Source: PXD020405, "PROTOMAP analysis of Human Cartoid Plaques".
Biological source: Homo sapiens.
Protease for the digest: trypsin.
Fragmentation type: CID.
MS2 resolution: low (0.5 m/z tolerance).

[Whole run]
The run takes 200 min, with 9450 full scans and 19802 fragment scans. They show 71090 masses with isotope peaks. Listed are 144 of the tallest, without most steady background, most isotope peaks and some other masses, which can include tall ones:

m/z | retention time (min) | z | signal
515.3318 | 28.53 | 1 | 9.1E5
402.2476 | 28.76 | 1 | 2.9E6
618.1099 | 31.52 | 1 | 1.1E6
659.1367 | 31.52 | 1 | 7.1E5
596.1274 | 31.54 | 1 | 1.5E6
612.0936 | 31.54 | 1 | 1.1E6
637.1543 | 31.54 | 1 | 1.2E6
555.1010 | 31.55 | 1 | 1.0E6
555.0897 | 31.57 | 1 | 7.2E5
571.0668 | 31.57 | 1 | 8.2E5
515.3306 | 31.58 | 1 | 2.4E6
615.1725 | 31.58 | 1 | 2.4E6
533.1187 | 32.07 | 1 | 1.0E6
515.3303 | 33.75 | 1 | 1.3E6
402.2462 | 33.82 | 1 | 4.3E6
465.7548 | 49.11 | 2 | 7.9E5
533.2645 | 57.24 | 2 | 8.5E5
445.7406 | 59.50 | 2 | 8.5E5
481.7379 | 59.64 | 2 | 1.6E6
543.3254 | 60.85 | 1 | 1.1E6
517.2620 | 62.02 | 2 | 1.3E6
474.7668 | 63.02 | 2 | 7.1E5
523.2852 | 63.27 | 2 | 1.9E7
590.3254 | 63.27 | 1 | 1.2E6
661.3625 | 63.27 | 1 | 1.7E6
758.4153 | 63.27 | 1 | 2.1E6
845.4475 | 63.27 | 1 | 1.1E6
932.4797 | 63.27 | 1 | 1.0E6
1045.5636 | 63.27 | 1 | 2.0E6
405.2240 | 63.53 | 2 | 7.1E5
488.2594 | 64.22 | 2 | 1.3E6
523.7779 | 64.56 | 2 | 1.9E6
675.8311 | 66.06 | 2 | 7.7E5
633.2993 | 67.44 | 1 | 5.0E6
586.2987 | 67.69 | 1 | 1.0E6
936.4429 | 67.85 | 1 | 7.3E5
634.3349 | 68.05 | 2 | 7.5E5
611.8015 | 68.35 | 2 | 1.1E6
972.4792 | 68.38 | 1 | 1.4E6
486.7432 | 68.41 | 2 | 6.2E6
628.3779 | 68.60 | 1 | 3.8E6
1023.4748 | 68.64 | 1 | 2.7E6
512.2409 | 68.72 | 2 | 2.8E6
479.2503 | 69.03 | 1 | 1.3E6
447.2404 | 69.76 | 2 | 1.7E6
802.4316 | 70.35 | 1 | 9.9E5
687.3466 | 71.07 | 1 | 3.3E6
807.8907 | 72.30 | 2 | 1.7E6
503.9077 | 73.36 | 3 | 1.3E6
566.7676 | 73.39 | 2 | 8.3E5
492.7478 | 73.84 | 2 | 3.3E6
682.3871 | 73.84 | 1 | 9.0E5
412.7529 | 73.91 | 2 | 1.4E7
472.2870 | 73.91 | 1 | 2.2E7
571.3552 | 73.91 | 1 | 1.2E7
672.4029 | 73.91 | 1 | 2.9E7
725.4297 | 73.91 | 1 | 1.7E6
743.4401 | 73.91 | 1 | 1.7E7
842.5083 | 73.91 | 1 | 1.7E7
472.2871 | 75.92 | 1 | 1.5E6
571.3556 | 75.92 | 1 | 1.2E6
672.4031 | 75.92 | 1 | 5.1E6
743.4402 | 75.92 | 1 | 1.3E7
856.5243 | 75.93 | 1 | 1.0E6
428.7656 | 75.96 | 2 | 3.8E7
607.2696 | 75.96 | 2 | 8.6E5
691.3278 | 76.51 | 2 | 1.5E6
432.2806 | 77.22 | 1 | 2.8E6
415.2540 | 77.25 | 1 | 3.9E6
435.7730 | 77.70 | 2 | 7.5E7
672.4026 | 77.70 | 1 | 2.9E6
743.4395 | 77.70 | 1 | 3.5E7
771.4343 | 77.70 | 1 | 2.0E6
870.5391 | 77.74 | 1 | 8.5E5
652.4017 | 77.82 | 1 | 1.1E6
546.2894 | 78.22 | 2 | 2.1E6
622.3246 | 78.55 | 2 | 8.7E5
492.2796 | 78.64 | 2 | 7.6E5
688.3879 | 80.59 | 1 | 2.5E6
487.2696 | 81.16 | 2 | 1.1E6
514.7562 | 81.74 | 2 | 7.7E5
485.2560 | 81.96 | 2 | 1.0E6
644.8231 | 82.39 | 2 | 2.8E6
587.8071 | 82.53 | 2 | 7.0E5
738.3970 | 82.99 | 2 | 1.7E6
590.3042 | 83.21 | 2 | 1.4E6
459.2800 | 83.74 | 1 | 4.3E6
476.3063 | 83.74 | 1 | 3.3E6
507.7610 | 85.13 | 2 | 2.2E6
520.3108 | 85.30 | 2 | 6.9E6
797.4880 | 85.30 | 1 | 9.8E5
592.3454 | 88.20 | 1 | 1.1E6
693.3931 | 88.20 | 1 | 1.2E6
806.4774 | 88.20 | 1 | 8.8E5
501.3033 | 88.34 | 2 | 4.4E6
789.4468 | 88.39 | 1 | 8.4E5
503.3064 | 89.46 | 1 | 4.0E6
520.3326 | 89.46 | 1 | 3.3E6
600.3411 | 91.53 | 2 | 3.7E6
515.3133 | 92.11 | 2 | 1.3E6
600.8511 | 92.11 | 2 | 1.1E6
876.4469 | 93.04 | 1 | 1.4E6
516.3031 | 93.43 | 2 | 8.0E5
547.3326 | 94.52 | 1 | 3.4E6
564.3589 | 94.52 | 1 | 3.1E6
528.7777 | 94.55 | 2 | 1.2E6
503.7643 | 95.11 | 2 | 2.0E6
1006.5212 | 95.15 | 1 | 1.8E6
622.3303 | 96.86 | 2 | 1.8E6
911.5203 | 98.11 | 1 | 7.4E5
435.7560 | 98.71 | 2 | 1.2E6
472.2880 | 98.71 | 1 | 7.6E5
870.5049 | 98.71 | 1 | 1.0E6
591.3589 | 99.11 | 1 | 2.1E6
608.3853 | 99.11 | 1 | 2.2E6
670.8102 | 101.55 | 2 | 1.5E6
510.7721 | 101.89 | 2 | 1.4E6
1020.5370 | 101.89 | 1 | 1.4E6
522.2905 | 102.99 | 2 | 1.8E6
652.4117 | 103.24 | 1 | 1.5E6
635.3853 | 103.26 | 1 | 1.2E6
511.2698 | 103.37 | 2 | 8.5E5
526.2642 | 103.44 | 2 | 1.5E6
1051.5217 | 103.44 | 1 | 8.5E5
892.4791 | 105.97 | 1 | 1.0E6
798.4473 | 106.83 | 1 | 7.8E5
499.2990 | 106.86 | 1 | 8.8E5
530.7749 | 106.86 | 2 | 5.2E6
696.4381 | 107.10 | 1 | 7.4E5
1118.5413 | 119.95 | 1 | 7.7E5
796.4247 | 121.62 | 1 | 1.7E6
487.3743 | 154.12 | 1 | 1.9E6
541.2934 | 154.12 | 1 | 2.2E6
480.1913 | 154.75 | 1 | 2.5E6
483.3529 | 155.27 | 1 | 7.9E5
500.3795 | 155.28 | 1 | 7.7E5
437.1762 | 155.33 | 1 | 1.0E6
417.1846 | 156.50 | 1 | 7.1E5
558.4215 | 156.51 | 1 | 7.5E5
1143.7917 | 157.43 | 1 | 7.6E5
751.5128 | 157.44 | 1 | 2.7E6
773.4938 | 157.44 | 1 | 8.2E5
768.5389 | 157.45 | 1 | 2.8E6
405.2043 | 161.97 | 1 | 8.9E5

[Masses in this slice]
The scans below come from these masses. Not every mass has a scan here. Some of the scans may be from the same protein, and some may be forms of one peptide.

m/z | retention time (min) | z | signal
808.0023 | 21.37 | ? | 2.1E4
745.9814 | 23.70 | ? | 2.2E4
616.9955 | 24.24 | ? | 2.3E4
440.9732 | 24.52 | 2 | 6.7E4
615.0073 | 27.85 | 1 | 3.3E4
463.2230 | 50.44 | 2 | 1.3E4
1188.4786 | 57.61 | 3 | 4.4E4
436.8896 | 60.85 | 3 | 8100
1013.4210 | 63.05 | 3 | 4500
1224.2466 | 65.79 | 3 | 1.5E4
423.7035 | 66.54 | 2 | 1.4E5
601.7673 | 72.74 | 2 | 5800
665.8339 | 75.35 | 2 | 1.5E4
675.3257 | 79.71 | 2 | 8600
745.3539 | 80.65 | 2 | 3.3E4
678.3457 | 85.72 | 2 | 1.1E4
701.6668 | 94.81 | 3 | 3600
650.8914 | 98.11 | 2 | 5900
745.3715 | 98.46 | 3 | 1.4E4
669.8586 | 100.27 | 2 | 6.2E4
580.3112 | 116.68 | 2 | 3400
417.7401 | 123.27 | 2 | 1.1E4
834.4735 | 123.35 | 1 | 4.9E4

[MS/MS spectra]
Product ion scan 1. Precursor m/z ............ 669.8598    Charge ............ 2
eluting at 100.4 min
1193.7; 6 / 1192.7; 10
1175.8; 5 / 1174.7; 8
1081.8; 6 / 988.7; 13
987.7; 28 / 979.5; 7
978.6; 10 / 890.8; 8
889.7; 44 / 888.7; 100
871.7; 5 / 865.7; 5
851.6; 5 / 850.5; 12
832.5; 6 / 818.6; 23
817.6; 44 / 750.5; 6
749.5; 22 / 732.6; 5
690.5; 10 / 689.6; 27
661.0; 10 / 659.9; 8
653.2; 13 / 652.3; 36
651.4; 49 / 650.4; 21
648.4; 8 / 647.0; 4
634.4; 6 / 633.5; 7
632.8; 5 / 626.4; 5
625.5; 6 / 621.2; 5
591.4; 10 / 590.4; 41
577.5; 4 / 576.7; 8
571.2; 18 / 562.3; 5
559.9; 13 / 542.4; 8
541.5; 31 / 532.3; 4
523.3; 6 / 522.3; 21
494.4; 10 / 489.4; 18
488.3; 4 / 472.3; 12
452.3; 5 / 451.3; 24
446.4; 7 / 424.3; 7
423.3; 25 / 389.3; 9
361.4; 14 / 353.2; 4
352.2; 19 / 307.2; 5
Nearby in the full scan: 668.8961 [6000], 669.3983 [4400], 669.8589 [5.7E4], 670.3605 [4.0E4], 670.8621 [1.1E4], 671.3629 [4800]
Explained peaks:
mz,ion
361.4,y3 +TLK
489.4,y4 +Q
590.4,y5 +T
689.6,y6 +V
817.6,y7 +Q
888.7,y8 +A
987.7,y9 +V
559.9,y10(2+) +M
352.2,b3 +YGM
451.3,b4 +V
522.3,b5 +A
650.4,b6 +Q
749.5,b7 +V
850.5,b8 +T
978.6,b9 +Q
1192.7,b11 +TL
472.3,y4-NH3
633.5,b6-NH3
732.6,b7-NH3
832.5,b8-H2O
1174.7,b11-H2O
423.3,a4
494.4,a5 or y9(2+)
661.0,precursor-H2O(2+)
353.2,b3 isotope
452.3,b4 isotope
523.3,b5 isotope
591.4,y5 isotope
690.5,y6 isotope
750.5,b7 isotope
818.6,y7 isotope
851.6,b8 isotope
889.7,y8 isotope
979.5,b9 isotope
988.7,y9 isotope
1193.7,b11 isotope
First choice: YGMVAQVTQTLK (high, 99%)
From: Apolipoprotein B-100 (APOB, P04114)

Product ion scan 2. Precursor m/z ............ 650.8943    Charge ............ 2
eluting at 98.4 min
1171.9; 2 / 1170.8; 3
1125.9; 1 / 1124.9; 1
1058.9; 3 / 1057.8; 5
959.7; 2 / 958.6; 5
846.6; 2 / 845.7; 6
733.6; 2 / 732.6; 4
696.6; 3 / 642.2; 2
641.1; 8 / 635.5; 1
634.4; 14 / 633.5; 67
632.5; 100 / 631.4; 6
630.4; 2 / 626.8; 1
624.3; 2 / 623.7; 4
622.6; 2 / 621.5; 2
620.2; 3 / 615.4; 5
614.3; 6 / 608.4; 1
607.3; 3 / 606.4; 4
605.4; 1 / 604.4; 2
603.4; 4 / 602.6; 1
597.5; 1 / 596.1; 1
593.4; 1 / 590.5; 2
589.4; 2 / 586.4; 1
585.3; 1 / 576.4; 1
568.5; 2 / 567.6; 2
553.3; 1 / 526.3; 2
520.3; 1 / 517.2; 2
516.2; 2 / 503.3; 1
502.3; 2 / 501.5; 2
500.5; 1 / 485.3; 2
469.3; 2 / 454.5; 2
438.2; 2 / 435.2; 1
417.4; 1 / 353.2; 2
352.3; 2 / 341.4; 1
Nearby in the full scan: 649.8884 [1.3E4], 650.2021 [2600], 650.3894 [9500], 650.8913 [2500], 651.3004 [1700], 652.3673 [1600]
Explained peaks:
mz,ion
454.5,b4
First choice: QLVLNVSKMLR (medium, 65%)
From: Tubulinyl-Tyr carboxypeptidase 2 (VASH2, Q86V25), if the peptide is right

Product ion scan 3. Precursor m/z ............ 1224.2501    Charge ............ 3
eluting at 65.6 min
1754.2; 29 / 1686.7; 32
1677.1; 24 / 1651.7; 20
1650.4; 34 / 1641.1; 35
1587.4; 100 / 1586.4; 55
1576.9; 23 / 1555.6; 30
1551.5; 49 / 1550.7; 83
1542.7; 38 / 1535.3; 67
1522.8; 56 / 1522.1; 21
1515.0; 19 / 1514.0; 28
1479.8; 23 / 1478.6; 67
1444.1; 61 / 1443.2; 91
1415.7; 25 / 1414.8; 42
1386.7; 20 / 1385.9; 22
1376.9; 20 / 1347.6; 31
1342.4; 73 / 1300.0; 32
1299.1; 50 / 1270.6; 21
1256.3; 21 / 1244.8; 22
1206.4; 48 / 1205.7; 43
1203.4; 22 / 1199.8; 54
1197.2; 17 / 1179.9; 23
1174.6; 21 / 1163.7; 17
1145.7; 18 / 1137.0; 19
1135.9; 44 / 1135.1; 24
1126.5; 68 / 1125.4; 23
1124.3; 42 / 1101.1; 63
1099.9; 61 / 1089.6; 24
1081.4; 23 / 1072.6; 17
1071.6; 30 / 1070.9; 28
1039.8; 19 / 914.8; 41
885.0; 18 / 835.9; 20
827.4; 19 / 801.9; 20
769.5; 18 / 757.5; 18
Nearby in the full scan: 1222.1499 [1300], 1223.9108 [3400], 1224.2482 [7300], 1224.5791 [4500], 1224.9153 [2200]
Explained peaks: no ion series assigned
First choice: no confident match

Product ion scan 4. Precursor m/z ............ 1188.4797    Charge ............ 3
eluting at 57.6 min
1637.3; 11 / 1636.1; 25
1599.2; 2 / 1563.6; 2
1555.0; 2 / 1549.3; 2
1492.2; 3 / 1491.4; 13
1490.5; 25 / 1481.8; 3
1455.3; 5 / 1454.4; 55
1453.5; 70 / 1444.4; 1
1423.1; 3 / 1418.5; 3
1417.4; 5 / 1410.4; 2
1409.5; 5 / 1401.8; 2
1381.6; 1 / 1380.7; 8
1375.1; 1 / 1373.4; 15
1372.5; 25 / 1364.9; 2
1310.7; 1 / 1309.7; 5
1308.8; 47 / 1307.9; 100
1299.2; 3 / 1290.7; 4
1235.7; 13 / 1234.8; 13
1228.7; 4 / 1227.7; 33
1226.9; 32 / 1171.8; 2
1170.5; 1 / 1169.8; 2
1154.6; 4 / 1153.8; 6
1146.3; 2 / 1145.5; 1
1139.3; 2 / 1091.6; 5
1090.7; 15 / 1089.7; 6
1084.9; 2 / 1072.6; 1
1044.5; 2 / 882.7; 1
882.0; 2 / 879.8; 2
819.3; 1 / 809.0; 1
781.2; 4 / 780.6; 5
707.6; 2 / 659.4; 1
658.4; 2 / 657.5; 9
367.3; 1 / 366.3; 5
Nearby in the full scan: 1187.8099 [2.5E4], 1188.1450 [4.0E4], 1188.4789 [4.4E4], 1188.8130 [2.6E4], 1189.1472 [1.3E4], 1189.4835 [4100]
Explained peaks: no ion series assigned
First choice: no peptide assigned

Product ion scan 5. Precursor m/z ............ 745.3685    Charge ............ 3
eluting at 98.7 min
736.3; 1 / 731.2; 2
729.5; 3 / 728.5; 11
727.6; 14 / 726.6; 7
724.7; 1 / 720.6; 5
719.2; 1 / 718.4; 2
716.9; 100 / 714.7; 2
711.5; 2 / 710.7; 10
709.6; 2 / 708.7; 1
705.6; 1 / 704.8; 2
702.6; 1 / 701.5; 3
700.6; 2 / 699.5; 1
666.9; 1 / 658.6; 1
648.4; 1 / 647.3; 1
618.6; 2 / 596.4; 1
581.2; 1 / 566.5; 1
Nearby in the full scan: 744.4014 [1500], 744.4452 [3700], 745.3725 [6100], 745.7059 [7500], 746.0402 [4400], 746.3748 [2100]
Explained peaks: no ion series assigned
First choice: unidentified

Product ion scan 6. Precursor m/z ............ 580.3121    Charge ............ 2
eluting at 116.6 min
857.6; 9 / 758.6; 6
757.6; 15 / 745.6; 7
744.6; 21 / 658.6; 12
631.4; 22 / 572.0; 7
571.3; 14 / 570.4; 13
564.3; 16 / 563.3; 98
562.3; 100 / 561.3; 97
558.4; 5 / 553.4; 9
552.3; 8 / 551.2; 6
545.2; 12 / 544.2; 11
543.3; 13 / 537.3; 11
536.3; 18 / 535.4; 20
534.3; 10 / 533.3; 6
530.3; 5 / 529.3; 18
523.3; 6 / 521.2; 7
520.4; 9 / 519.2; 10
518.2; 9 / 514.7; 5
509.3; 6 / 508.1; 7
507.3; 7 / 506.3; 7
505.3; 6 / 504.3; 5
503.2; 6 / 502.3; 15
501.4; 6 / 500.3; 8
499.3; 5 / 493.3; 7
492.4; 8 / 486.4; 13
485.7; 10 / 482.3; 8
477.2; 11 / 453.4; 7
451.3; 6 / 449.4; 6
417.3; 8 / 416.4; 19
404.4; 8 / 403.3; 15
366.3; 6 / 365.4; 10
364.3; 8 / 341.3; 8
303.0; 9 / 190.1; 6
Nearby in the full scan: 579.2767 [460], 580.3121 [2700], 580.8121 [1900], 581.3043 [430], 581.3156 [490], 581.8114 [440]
Explained peaks:
mz,ion
403.3,y3 +NNR
502.3,y4 +V
631.4,y5 +E
744.6,y6 +L
857.6,y7 +L
190.1,b1 +(ac)-M(ox)
416.4,b3 +IL
658.6,b5 +LE
757.6,b6 +V
503.2,y4 isotope
745.6,y6 isotope
758.6,b6 isotope
First choice: (ac)-M(ox)ILLEVNNR (high, 99%)
From: Actin-related protein 2/3 complex subunit 2 (ARPC2, O15144)

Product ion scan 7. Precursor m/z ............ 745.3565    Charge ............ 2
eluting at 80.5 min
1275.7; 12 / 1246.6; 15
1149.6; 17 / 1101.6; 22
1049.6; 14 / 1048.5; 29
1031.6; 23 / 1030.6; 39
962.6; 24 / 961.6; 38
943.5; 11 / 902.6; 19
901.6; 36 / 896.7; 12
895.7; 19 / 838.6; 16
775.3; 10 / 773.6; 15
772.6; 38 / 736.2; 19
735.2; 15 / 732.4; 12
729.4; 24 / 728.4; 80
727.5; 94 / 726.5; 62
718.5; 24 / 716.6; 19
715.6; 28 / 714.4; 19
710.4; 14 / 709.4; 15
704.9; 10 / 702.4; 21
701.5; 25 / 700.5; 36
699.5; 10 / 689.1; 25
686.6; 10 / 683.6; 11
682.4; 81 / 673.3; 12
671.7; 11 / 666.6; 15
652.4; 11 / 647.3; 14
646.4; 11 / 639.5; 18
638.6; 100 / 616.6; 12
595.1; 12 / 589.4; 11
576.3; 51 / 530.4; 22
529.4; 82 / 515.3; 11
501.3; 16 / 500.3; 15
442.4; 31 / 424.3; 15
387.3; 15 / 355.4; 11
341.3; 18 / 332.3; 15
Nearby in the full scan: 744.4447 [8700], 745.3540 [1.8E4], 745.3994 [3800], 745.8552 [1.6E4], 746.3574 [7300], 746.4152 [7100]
Explained peaks:
mz,ion
442.4,y4
529.4,y5 +S
715.6,y6 +W
772.6,y7 +G
901.6,y8 +E
1030.6,y9 +E
1101.6,y10 +A
1275.7,y11 +C(pam)
638.6,y11(2+)
689.1,y12(2+) +T
589.4,b5
718.5,b6 +E
961.6,b8 +GW
1048.5,b9 +S
1246.6,b11 +PT
700.5,b6-H2O
943.5,b8-H2O
530.4,y5 isotope
773.6,y7 isotope
902.6,y8 isotope
962.6,b8 isotope
1031.6,y9 isotope
1049.6,b9 isotope
First choice: ITC(pam)AEEGWSPTPK (fairly high, 90%)
From: Complement factor H-related protein 2 (CFHR2, P36980)

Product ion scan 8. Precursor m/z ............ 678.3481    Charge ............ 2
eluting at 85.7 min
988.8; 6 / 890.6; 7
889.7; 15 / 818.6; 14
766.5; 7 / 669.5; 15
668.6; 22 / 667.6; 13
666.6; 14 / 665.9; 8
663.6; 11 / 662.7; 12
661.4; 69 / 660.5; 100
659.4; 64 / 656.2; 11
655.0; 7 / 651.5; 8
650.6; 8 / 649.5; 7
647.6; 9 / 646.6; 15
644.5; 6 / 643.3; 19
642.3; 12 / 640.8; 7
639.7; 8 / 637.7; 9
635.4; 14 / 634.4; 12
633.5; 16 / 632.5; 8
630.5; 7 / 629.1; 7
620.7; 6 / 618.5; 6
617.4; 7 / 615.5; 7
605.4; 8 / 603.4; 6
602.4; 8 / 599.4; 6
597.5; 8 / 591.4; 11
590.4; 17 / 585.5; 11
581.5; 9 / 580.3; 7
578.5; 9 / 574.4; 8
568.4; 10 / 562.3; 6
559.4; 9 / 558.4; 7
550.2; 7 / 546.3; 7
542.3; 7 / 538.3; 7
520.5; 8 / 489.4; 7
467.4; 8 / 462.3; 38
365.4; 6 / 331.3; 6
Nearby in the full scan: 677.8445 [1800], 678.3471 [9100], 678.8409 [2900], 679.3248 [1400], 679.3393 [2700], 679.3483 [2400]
Relative to scan 1, the neutral mass is about 16.98 Da heavier. The peaks in common include that scan's y4 and y5. Moved by the same mass: that scan's b7 to 766.5.
Explained peaks:
mz,ion
489.4,y4
590.4,y5 +T
818.6,y7 +Q(deam)V
889.7,y8 +A
988.8,y9 +V
467.4,b4
538.3,b5 +A
766.5,b7 +Q(deam)V
520.5,b5-H2O
649.5,b6-H2O
890.6,y8 isotope
First choice: YGM(ox)VAQ(deam)VTQTLK (medium, 75%)
From: Apolipoprotein B-100 (APOB, P04114), if the peptide is right

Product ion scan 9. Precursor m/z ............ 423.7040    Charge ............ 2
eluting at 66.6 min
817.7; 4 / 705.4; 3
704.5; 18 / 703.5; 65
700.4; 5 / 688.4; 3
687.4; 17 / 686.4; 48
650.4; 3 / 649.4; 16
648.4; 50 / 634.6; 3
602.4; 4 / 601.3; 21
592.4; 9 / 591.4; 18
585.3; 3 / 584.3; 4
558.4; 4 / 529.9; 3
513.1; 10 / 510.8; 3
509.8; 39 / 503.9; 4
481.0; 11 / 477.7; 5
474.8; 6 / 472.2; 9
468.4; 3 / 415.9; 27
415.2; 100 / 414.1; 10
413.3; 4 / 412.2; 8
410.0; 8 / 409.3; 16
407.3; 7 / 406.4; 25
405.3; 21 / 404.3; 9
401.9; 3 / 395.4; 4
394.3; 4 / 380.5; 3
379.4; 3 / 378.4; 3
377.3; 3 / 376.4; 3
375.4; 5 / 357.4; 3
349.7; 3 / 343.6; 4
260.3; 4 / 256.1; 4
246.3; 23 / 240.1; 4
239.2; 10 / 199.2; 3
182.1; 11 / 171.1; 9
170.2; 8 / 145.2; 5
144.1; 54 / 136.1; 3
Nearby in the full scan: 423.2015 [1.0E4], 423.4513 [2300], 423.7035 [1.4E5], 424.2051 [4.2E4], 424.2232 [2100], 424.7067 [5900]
Explained peaks:
mz,ion
472.2,b4
700.4,b6 +LD
601.3,y5-NH3
602.4,y5-NH3 isotope
First choice: PMNELDK (low, 55%)

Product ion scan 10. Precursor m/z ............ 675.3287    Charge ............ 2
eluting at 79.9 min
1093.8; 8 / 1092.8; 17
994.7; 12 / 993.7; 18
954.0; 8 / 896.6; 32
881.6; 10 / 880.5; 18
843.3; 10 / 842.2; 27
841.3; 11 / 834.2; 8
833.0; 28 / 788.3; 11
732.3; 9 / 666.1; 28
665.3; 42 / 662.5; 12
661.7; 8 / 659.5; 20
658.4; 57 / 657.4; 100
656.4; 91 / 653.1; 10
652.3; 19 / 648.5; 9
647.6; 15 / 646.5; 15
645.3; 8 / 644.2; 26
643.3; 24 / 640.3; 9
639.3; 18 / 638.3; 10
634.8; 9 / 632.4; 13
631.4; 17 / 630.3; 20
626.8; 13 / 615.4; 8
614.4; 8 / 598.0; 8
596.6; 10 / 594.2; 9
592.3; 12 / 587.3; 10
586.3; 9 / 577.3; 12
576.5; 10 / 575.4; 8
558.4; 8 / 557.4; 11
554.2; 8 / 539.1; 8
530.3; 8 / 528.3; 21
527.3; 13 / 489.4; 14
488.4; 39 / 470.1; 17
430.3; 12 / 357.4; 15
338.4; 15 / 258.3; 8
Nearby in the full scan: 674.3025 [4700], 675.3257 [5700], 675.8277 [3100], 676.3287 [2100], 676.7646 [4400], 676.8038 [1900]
Explained peaks:
mz,ion
665.3,y5
880.5,y7 +SQ
993.7,y8 +I
1092.8,y9 +V
258.3,b2 +PC(cam)
357.4,b3 +V
557.4,b5 +IS
488.4,y8-H2O(2+)
881.6,y7 isotope
994.7,y8 isotope
1093.8,y9 isotope
First choice: PC(cam)VISQEIM(ox)EK (high, 99%)
From: Complement factor H-related protein 2 (CFHR2, P36980)

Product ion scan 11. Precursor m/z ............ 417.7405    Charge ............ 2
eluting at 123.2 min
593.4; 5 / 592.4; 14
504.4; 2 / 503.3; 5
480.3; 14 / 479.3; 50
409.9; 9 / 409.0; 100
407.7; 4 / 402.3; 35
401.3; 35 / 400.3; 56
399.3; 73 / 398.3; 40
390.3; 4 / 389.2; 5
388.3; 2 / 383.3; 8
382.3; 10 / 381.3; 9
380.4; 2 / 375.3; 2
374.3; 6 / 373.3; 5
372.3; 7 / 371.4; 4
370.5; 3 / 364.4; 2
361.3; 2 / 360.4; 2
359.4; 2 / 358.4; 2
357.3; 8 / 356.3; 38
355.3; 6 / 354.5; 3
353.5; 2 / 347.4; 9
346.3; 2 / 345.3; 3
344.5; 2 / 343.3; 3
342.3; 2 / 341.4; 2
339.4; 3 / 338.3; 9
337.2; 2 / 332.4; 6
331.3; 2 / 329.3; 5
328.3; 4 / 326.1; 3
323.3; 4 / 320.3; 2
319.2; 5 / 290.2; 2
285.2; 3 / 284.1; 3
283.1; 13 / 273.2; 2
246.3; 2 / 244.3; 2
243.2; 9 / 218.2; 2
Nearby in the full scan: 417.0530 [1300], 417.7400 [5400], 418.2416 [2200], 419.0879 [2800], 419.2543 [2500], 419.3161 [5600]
Explained peaks:
mz,ion
218.2,y2 +AK
332.4,y3 +N
479.3,y4 +F
592.4,y5 +I
243.2,b2 +EI
356.3,b3 +I
503.3,b4 +F
338.3,b3-H2O
328.3,a3
409.0,precursor-H2O(2+)
357.3,b3 isotope
480.3,y4 isotope
504.4,b4 isotope
593.4,y5 isotope
First choice: EIIFNAK (fairly high, 95%)
From: Leucine-rich repeat transmembrane protein CCDC168 (CCDC168, Q8NDH2)

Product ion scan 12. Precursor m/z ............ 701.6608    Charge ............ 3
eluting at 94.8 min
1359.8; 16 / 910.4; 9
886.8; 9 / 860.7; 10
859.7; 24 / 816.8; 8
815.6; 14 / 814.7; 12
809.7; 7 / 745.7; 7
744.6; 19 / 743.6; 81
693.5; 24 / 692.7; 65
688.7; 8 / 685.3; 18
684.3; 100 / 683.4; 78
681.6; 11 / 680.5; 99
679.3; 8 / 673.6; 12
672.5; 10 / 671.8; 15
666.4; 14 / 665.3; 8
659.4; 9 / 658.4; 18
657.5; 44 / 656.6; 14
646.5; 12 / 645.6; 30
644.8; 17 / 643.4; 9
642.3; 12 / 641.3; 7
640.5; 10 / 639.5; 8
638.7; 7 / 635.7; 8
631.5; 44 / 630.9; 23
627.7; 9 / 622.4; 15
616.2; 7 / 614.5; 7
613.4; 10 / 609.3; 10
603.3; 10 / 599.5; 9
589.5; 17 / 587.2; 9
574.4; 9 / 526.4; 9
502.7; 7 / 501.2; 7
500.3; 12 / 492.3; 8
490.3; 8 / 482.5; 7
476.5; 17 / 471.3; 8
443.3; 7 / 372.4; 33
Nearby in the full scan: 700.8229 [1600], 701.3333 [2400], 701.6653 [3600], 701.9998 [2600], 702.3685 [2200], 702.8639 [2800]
Explained peaks:
mz,ion
490.3,y4
589.5,y5 +V
743.6,y7 +PG
372.4,y7(2+)
814.7,y8 +A
443.3,y9(2+) +A
574.4,y11(2+) +M(ox)D
688.7,y13(2+) +VE
910.4,y18(2+)
613.4,b7
645.6,b13(2+)
809.7,b9-H2O
744.6,y7 isotope
First choice: GQVGGDVN(deam)VEM(ox)DAAPGVDLSR (low, 40%) or GQVGGDVNVEM(ox)DAAPGVDLSR via the M+1 peak (very low, 30%) or GQ(deam)VGGDVNVEM(ox)DAAPGVDLSR (very low, 10%)
From: Keratin, type I cytoskeletal 14 (KRT14, P02533) (or a close relative), a common contaminant, if the peptide is right

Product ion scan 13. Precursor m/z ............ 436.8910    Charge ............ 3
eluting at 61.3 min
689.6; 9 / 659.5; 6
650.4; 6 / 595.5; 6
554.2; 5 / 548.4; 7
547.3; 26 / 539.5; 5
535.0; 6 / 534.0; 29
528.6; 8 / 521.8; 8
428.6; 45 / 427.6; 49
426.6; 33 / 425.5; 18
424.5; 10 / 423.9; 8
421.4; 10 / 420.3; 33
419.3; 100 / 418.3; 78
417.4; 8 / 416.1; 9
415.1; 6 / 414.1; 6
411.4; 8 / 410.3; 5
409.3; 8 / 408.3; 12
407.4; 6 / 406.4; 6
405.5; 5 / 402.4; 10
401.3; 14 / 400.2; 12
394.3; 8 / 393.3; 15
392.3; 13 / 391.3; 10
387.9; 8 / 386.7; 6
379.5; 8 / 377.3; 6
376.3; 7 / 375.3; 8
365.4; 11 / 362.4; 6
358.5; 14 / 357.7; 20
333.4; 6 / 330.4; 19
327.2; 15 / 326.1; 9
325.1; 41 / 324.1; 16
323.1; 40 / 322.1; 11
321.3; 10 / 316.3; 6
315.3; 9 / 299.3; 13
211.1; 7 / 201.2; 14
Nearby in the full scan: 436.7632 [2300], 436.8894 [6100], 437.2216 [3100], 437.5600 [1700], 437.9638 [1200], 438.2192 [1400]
Explained peaks:
mz,ion
401.3,y3 +EPR
595.5,y5 +HG
322.1,b5(2+)
357.7,b6(2+) +A
426.6,b7(2+) +H
First choice: LVRC(cam)NAHGEPR (low, 45%)
From: E3 ubiquitin-protein ligase RNF31 (RNF31, Q96EP0), if the peptide is right

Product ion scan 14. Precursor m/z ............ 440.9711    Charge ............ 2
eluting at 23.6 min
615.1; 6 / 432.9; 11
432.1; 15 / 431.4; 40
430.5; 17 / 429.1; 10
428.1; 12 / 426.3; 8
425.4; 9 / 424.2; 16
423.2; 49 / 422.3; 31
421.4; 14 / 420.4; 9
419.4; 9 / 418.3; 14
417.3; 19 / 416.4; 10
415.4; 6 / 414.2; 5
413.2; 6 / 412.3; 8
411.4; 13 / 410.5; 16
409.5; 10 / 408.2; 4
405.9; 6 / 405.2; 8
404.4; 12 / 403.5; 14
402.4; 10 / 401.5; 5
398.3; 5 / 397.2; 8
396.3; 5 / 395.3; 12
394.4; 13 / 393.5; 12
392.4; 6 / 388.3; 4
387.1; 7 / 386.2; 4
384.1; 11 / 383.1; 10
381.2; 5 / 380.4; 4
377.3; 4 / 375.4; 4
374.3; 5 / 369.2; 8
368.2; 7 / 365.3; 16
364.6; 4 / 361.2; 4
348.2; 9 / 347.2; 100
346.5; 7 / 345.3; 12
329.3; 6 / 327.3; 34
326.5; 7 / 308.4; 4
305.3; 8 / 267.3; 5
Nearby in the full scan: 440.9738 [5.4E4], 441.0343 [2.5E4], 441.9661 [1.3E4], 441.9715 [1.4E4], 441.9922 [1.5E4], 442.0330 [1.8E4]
Explained peaks: no ion series assigned
First choice: no peptide assigned

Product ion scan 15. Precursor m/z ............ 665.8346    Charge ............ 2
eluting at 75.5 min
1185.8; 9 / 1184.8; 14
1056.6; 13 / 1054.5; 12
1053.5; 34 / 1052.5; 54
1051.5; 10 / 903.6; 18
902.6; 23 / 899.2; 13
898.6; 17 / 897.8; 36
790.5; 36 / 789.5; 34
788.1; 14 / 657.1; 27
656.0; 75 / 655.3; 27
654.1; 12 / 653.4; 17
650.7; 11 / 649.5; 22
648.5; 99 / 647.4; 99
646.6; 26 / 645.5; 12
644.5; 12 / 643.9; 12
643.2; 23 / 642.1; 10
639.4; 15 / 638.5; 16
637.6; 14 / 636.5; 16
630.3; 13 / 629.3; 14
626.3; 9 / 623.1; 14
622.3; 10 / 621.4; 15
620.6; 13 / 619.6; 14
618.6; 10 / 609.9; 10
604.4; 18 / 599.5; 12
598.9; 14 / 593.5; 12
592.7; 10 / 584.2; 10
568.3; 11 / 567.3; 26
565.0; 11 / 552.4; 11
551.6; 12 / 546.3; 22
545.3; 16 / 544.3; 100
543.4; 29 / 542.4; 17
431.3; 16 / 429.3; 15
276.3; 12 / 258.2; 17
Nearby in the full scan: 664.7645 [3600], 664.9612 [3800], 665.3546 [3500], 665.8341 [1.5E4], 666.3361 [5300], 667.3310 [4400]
Explained peaks:
mz,ion
431.3,y3 +RQQ
546.3,y4 +D
789.5,y6 +EN
902.6,y7 +L
429.3,b4
542.4,b5 +L
1056.6,b9
1184.8,b10 +Q
258.2,y2-NH3
653.4,b6-H2O
1185.8,b10 isotope
First choice: IDSLLENDRQQ (high, 99%)
From: Clusterin (CLU, P10909)

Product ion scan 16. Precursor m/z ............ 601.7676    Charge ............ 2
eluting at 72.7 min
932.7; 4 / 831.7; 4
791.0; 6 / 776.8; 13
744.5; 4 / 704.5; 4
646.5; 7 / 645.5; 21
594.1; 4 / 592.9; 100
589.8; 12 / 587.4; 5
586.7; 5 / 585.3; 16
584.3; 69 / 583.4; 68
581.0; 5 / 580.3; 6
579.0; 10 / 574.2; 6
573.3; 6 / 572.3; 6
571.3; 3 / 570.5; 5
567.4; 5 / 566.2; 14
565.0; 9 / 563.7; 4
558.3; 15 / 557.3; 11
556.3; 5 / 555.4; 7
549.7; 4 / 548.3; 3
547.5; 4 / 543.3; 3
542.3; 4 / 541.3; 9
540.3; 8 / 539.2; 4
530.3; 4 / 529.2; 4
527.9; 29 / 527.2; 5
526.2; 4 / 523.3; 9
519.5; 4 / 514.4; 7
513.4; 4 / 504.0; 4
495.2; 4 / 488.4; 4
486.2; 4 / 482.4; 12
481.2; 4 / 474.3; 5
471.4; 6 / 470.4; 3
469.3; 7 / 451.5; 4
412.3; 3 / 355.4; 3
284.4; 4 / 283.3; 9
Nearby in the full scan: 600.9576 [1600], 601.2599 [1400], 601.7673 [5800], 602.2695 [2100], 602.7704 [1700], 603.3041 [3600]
Explained peaks:
mz,ion
482.4,y3 +FC(cam)R
645.5,y4 +Y
744.5,y5 +V
558.3,b5
355.4,b3-NH3
541.3,b5-NH3
704.5,b6-NH3
592.9,precursor-H2O(2+)
542.3,b5-NH3 isotope
646.5,y4 isotope
First choice: QDQSVYFC(cam)R (high, 98%)
From: Paired immunoglobulin-like type 2 receptor alpha (PILRA, Q9UKJ1)

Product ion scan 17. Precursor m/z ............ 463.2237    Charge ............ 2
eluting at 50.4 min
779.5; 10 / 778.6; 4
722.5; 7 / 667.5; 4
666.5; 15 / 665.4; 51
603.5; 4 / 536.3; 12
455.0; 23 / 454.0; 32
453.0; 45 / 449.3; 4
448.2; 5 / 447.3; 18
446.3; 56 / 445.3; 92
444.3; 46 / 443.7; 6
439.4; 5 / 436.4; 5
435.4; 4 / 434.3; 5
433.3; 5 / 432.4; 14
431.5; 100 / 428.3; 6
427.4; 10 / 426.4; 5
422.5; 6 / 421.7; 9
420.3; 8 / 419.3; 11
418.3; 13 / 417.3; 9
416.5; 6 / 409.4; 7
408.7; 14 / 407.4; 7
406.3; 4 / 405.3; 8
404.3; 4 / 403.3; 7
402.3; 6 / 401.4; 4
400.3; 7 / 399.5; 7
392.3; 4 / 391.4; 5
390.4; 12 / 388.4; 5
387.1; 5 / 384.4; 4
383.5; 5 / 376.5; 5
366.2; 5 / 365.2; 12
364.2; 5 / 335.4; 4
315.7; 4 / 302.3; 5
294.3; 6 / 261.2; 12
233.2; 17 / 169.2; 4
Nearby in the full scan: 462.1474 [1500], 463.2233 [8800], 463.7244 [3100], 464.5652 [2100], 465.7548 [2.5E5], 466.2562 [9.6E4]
Explained peaks:
mz,ion
536.3,y4
665.4,y5 +E
390.4,b3 +FLE
779.5,b6 +QM(ox)N
233.2,a2
261.2,y2 or b2
666.5,y5 isotope
First choice: FLEQM(ox)NK (low, 60%) or M(ox)LESSSQK (very low, 30%)
The evidence is split between these peptides.
From: Mitochondrial 2-oxoglutarate/malate carrier protein (SLC25A11, Q02978), if the peptide is right

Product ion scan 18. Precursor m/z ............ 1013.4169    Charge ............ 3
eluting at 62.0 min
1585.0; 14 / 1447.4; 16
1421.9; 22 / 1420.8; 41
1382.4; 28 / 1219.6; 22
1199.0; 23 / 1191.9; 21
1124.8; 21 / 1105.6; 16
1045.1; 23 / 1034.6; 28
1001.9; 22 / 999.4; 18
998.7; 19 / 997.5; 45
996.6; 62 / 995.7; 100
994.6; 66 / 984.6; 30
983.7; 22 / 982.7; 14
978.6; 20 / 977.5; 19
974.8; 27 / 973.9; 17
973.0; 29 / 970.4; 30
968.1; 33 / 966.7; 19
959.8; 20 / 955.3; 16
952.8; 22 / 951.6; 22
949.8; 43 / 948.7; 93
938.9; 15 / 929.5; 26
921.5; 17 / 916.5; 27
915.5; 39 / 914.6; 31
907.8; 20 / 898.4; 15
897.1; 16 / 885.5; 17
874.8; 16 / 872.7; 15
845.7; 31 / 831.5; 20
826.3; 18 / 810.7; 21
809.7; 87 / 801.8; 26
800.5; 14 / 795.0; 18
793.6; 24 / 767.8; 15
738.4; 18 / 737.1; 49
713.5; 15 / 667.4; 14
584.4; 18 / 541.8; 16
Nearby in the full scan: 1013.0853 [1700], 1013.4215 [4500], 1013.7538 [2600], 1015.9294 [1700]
Explained peaks:
mz,ion
921.5,y8
1034.6,y9 +L
1219.6,y11 +GQ
809.7,y15(2+)
1105.6,b9
845.7,b15(2+)
929.5,b17-H2O(2+)
First choice: TEC(cam)EGKREDEGEPGDEGQLEDEGSQEK via the M+1 peak (very low, 20%) or TEC(cam)EGKREDEGEPGDEGQ(deam)LEDEGSQEK (very low, 5%)
Either deamidation, or the instrument picked a heavier isotope.
From: Transcription elongation factor A protein-like 3 (TCEAL3, Q969E4), if the peptide is right

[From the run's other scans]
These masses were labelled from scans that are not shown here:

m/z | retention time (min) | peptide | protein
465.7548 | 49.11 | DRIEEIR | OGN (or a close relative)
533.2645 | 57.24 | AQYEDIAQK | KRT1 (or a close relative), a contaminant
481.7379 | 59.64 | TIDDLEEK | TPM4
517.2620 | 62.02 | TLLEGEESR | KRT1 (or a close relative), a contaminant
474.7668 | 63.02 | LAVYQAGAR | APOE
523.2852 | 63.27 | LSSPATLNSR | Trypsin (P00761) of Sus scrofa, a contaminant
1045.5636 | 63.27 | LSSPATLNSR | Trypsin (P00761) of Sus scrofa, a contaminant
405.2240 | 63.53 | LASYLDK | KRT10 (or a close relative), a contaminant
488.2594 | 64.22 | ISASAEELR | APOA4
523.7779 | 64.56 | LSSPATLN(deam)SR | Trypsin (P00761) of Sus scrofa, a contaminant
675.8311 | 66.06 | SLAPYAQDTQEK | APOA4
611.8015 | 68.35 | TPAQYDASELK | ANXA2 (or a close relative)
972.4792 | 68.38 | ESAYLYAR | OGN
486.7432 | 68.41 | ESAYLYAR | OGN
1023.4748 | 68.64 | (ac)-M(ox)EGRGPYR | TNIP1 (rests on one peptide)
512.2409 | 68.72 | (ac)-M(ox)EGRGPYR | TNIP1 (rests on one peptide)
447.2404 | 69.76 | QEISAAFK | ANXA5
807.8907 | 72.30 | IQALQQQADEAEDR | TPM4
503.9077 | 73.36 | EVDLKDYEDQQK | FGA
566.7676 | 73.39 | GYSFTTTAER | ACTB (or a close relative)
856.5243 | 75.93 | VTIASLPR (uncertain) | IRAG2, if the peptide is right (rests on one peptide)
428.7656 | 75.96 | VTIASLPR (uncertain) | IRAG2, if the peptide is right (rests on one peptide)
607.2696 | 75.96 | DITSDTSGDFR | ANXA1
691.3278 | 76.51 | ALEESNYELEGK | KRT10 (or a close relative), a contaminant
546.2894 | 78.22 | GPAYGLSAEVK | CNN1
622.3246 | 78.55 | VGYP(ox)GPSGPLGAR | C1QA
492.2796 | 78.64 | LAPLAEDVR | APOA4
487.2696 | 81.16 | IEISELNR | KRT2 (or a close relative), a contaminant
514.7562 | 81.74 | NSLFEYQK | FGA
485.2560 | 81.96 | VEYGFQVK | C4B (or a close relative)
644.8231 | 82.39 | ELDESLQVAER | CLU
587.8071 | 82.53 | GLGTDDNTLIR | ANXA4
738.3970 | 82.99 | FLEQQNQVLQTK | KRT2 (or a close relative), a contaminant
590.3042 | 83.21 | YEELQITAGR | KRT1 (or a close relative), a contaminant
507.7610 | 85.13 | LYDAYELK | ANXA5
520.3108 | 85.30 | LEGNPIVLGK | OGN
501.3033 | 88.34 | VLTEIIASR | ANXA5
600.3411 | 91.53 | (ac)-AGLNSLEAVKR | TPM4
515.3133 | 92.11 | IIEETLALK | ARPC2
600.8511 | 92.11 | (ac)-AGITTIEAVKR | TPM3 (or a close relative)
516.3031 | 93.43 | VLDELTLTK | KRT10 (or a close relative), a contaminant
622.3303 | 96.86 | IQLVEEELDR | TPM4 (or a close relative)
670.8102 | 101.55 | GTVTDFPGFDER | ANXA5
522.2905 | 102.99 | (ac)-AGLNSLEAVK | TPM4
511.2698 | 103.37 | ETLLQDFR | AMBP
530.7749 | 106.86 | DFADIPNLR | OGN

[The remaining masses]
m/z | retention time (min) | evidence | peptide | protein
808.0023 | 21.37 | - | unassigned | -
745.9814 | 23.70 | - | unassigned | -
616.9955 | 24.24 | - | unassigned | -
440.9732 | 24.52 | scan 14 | unassigned | -
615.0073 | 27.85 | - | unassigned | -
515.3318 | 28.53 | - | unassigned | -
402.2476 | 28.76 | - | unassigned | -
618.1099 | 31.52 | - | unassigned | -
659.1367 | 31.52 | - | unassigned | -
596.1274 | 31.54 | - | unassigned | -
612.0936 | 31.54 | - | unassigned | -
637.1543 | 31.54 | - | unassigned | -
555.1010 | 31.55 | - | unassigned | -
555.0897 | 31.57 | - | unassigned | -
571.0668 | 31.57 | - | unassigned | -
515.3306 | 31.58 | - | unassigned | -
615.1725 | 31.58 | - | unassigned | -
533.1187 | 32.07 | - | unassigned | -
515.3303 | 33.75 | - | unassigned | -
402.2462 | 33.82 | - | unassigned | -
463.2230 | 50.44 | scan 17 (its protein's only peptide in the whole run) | FLEQM(ox)NK (uncertain) | SLC25A11, if the peptide is right (rests on one peptide)
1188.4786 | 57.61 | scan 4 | unassigned | -
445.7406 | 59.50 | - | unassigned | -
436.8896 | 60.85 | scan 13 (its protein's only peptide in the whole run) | LVRC(cam)NAHGEPR (only a guess) | RNF31, if the peptide is right (rests on one peptide)
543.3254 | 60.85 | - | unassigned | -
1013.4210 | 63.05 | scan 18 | TEC(cam)EGKREDEGEPGDEGQLEDEGSQEK via the M+1 peak (only a guess) | TCEAL3, if the peptide is right
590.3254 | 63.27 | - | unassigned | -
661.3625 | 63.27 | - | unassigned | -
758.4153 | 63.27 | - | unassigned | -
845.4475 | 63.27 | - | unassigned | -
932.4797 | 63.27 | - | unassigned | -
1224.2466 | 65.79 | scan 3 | unassigned | -
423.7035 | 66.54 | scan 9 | PMNELDK (uncertain) | -
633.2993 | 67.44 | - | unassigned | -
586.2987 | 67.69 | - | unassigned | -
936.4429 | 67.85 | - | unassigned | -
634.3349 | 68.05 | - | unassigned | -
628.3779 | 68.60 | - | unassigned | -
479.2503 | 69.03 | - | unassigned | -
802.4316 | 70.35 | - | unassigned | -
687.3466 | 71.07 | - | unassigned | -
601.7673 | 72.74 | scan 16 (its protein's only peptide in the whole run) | QDQSVYFC(cam)R | PILRA (rests on one peptide)
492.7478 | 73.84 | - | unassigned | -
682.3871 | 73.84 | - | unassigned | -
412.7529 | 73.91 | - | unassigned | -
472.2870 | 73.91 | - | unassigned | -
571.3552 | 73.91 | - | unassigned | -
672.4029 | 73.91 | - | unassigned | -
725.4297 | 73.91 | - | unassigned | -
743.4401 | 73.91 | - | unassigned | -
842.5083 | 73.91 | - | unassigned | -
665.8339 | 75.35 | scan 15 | IDSLLENDRQQ | CLU
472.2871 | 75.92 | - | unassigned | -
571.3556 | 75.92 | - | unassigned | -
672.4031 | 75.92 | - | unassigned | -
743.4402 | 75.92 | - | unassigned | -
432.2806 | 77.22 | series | likely an ethoxylated polymer, one of a series 44.026 Da apart in neutral mass | -
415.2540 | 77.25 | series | likely an ethoxylated polymer, one of a series 44.026 Da apart in neutral mass | -
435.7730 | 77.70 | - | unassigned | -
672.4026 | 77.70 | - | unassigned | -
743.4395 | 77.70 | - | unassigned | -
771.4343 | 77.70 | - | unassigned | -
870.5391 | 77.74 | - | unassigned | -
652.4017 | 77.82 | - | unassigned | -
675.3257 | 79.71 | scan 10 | PC(cam)VISQEIM(ox)EK | CFHR2
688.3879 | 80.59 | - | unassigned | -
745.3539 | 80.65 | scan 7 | ITC(pam)AEEGWSPTPK | CFHR2
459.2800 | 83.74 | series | likely an ethoxylated polymer, one of a series 44.026 Da apart in neutral mass | -
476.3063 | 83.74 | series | likely an ethoxylated polymer, one of a series 44.026 Da apart in neutral mass | -
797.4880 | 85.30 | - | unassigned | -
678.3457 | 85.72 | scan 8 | YGM(ox)VAQ(deam)VTQTLK (uncertain) | APOB, if the peptide is right
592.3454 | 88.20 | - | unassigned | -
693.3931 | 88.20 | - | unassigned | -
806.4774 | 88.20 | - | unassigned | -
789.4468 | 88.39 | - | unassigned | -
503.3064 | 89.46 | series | likely an ethoxylated polymer, one of a series 44.026 Da apart in neutral mass | -
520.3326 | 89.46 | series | likely an ethoxylated polymer, one of a series 44.026 Da apart in neutral mass | -
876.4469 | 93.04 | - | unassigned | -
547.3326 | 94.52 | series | likely an ethoxylated polymer, one of a series 44.026 Da apart in neutral mass | -
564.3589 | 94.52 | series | likely an ethoxylated polymer, one of a series 44.026 Da apart in neutral mass | -
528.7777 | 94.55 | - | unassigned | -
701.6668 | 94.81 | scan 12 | GQVGGDVN(deam)VEM(ox)DAAPGVDLSR (only a guess) | KRT14 (or a close relative), a contaminant, if the peptide is right
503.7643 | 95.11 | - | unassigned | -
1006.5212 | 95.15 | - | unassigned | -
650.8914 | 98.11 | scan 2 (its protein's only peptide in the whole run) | QLVLNVSKMLR (uncertain) | VASH2, if the peptide is right (rests on one peptide)
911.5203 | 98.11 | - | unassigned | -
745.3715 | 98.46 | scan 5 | unassigned | -
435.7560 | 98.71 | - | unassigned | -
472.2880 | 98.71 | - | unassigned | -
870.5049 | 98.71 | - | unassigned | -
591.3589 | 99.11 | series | likely an ethoxylated polymer, one of a series 44.026 Da apart in neutral mass | -
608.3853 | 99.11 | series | likely an ethoxylated polymer, one of a series 44.026 Da apart in neutral mass | -
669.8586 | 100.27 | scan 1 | YGMVAQVTQTLK | APOB
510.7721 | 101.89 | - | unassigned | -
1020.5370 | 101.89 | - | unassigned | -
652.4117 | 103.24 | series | likely an ethoxylated polymer, one of a series 44.026 Da apart in neutral mass | -
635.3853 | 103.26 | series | likely an ethoxylated polymer, one of a series 44.026 Da apart in neutral mass | -
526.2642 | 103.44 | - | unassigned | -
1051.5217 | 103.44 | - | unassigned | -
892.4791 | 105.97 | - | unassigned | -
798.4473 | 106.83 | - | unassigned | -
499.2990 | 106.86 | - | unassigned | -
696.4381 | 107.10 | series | likely an ethoxylated polymer, one of a series 44.026 Da apart in neutral mass | -
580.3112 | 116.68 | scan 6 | (ac)-M(ox)ILLEVNNR | ARPC2
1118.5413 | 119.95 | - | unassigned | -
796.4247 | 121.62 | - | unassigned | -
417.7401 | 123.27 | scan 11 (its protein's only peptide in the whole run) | EIIFNAK | CCDC168 (rests on one peptide)
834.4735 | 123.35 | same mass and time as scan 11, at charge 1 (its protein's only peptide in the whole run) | EIIFNAK | CCDC168 (rests on one peptide)
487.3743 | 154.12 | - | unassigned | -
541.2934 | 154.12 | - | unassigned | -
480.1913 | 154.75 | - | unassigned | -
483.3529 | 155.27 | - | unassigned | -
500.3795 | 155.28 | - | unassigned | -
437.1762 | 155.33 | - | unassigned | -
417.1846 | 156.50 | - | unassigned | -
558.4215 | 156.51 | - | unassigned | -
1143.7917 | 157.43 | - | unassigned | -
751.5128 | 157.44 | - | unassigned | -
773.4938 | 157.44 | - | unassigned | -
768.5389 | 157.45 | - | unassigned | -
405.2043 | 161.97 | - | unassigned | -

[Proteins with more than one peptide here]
- Scans 7 and 10: 2 peptides of Complement factor H-related protein 2 (CFHR2, P36980). These scans cover residues 70-82 and 206-216 of its 270 residues.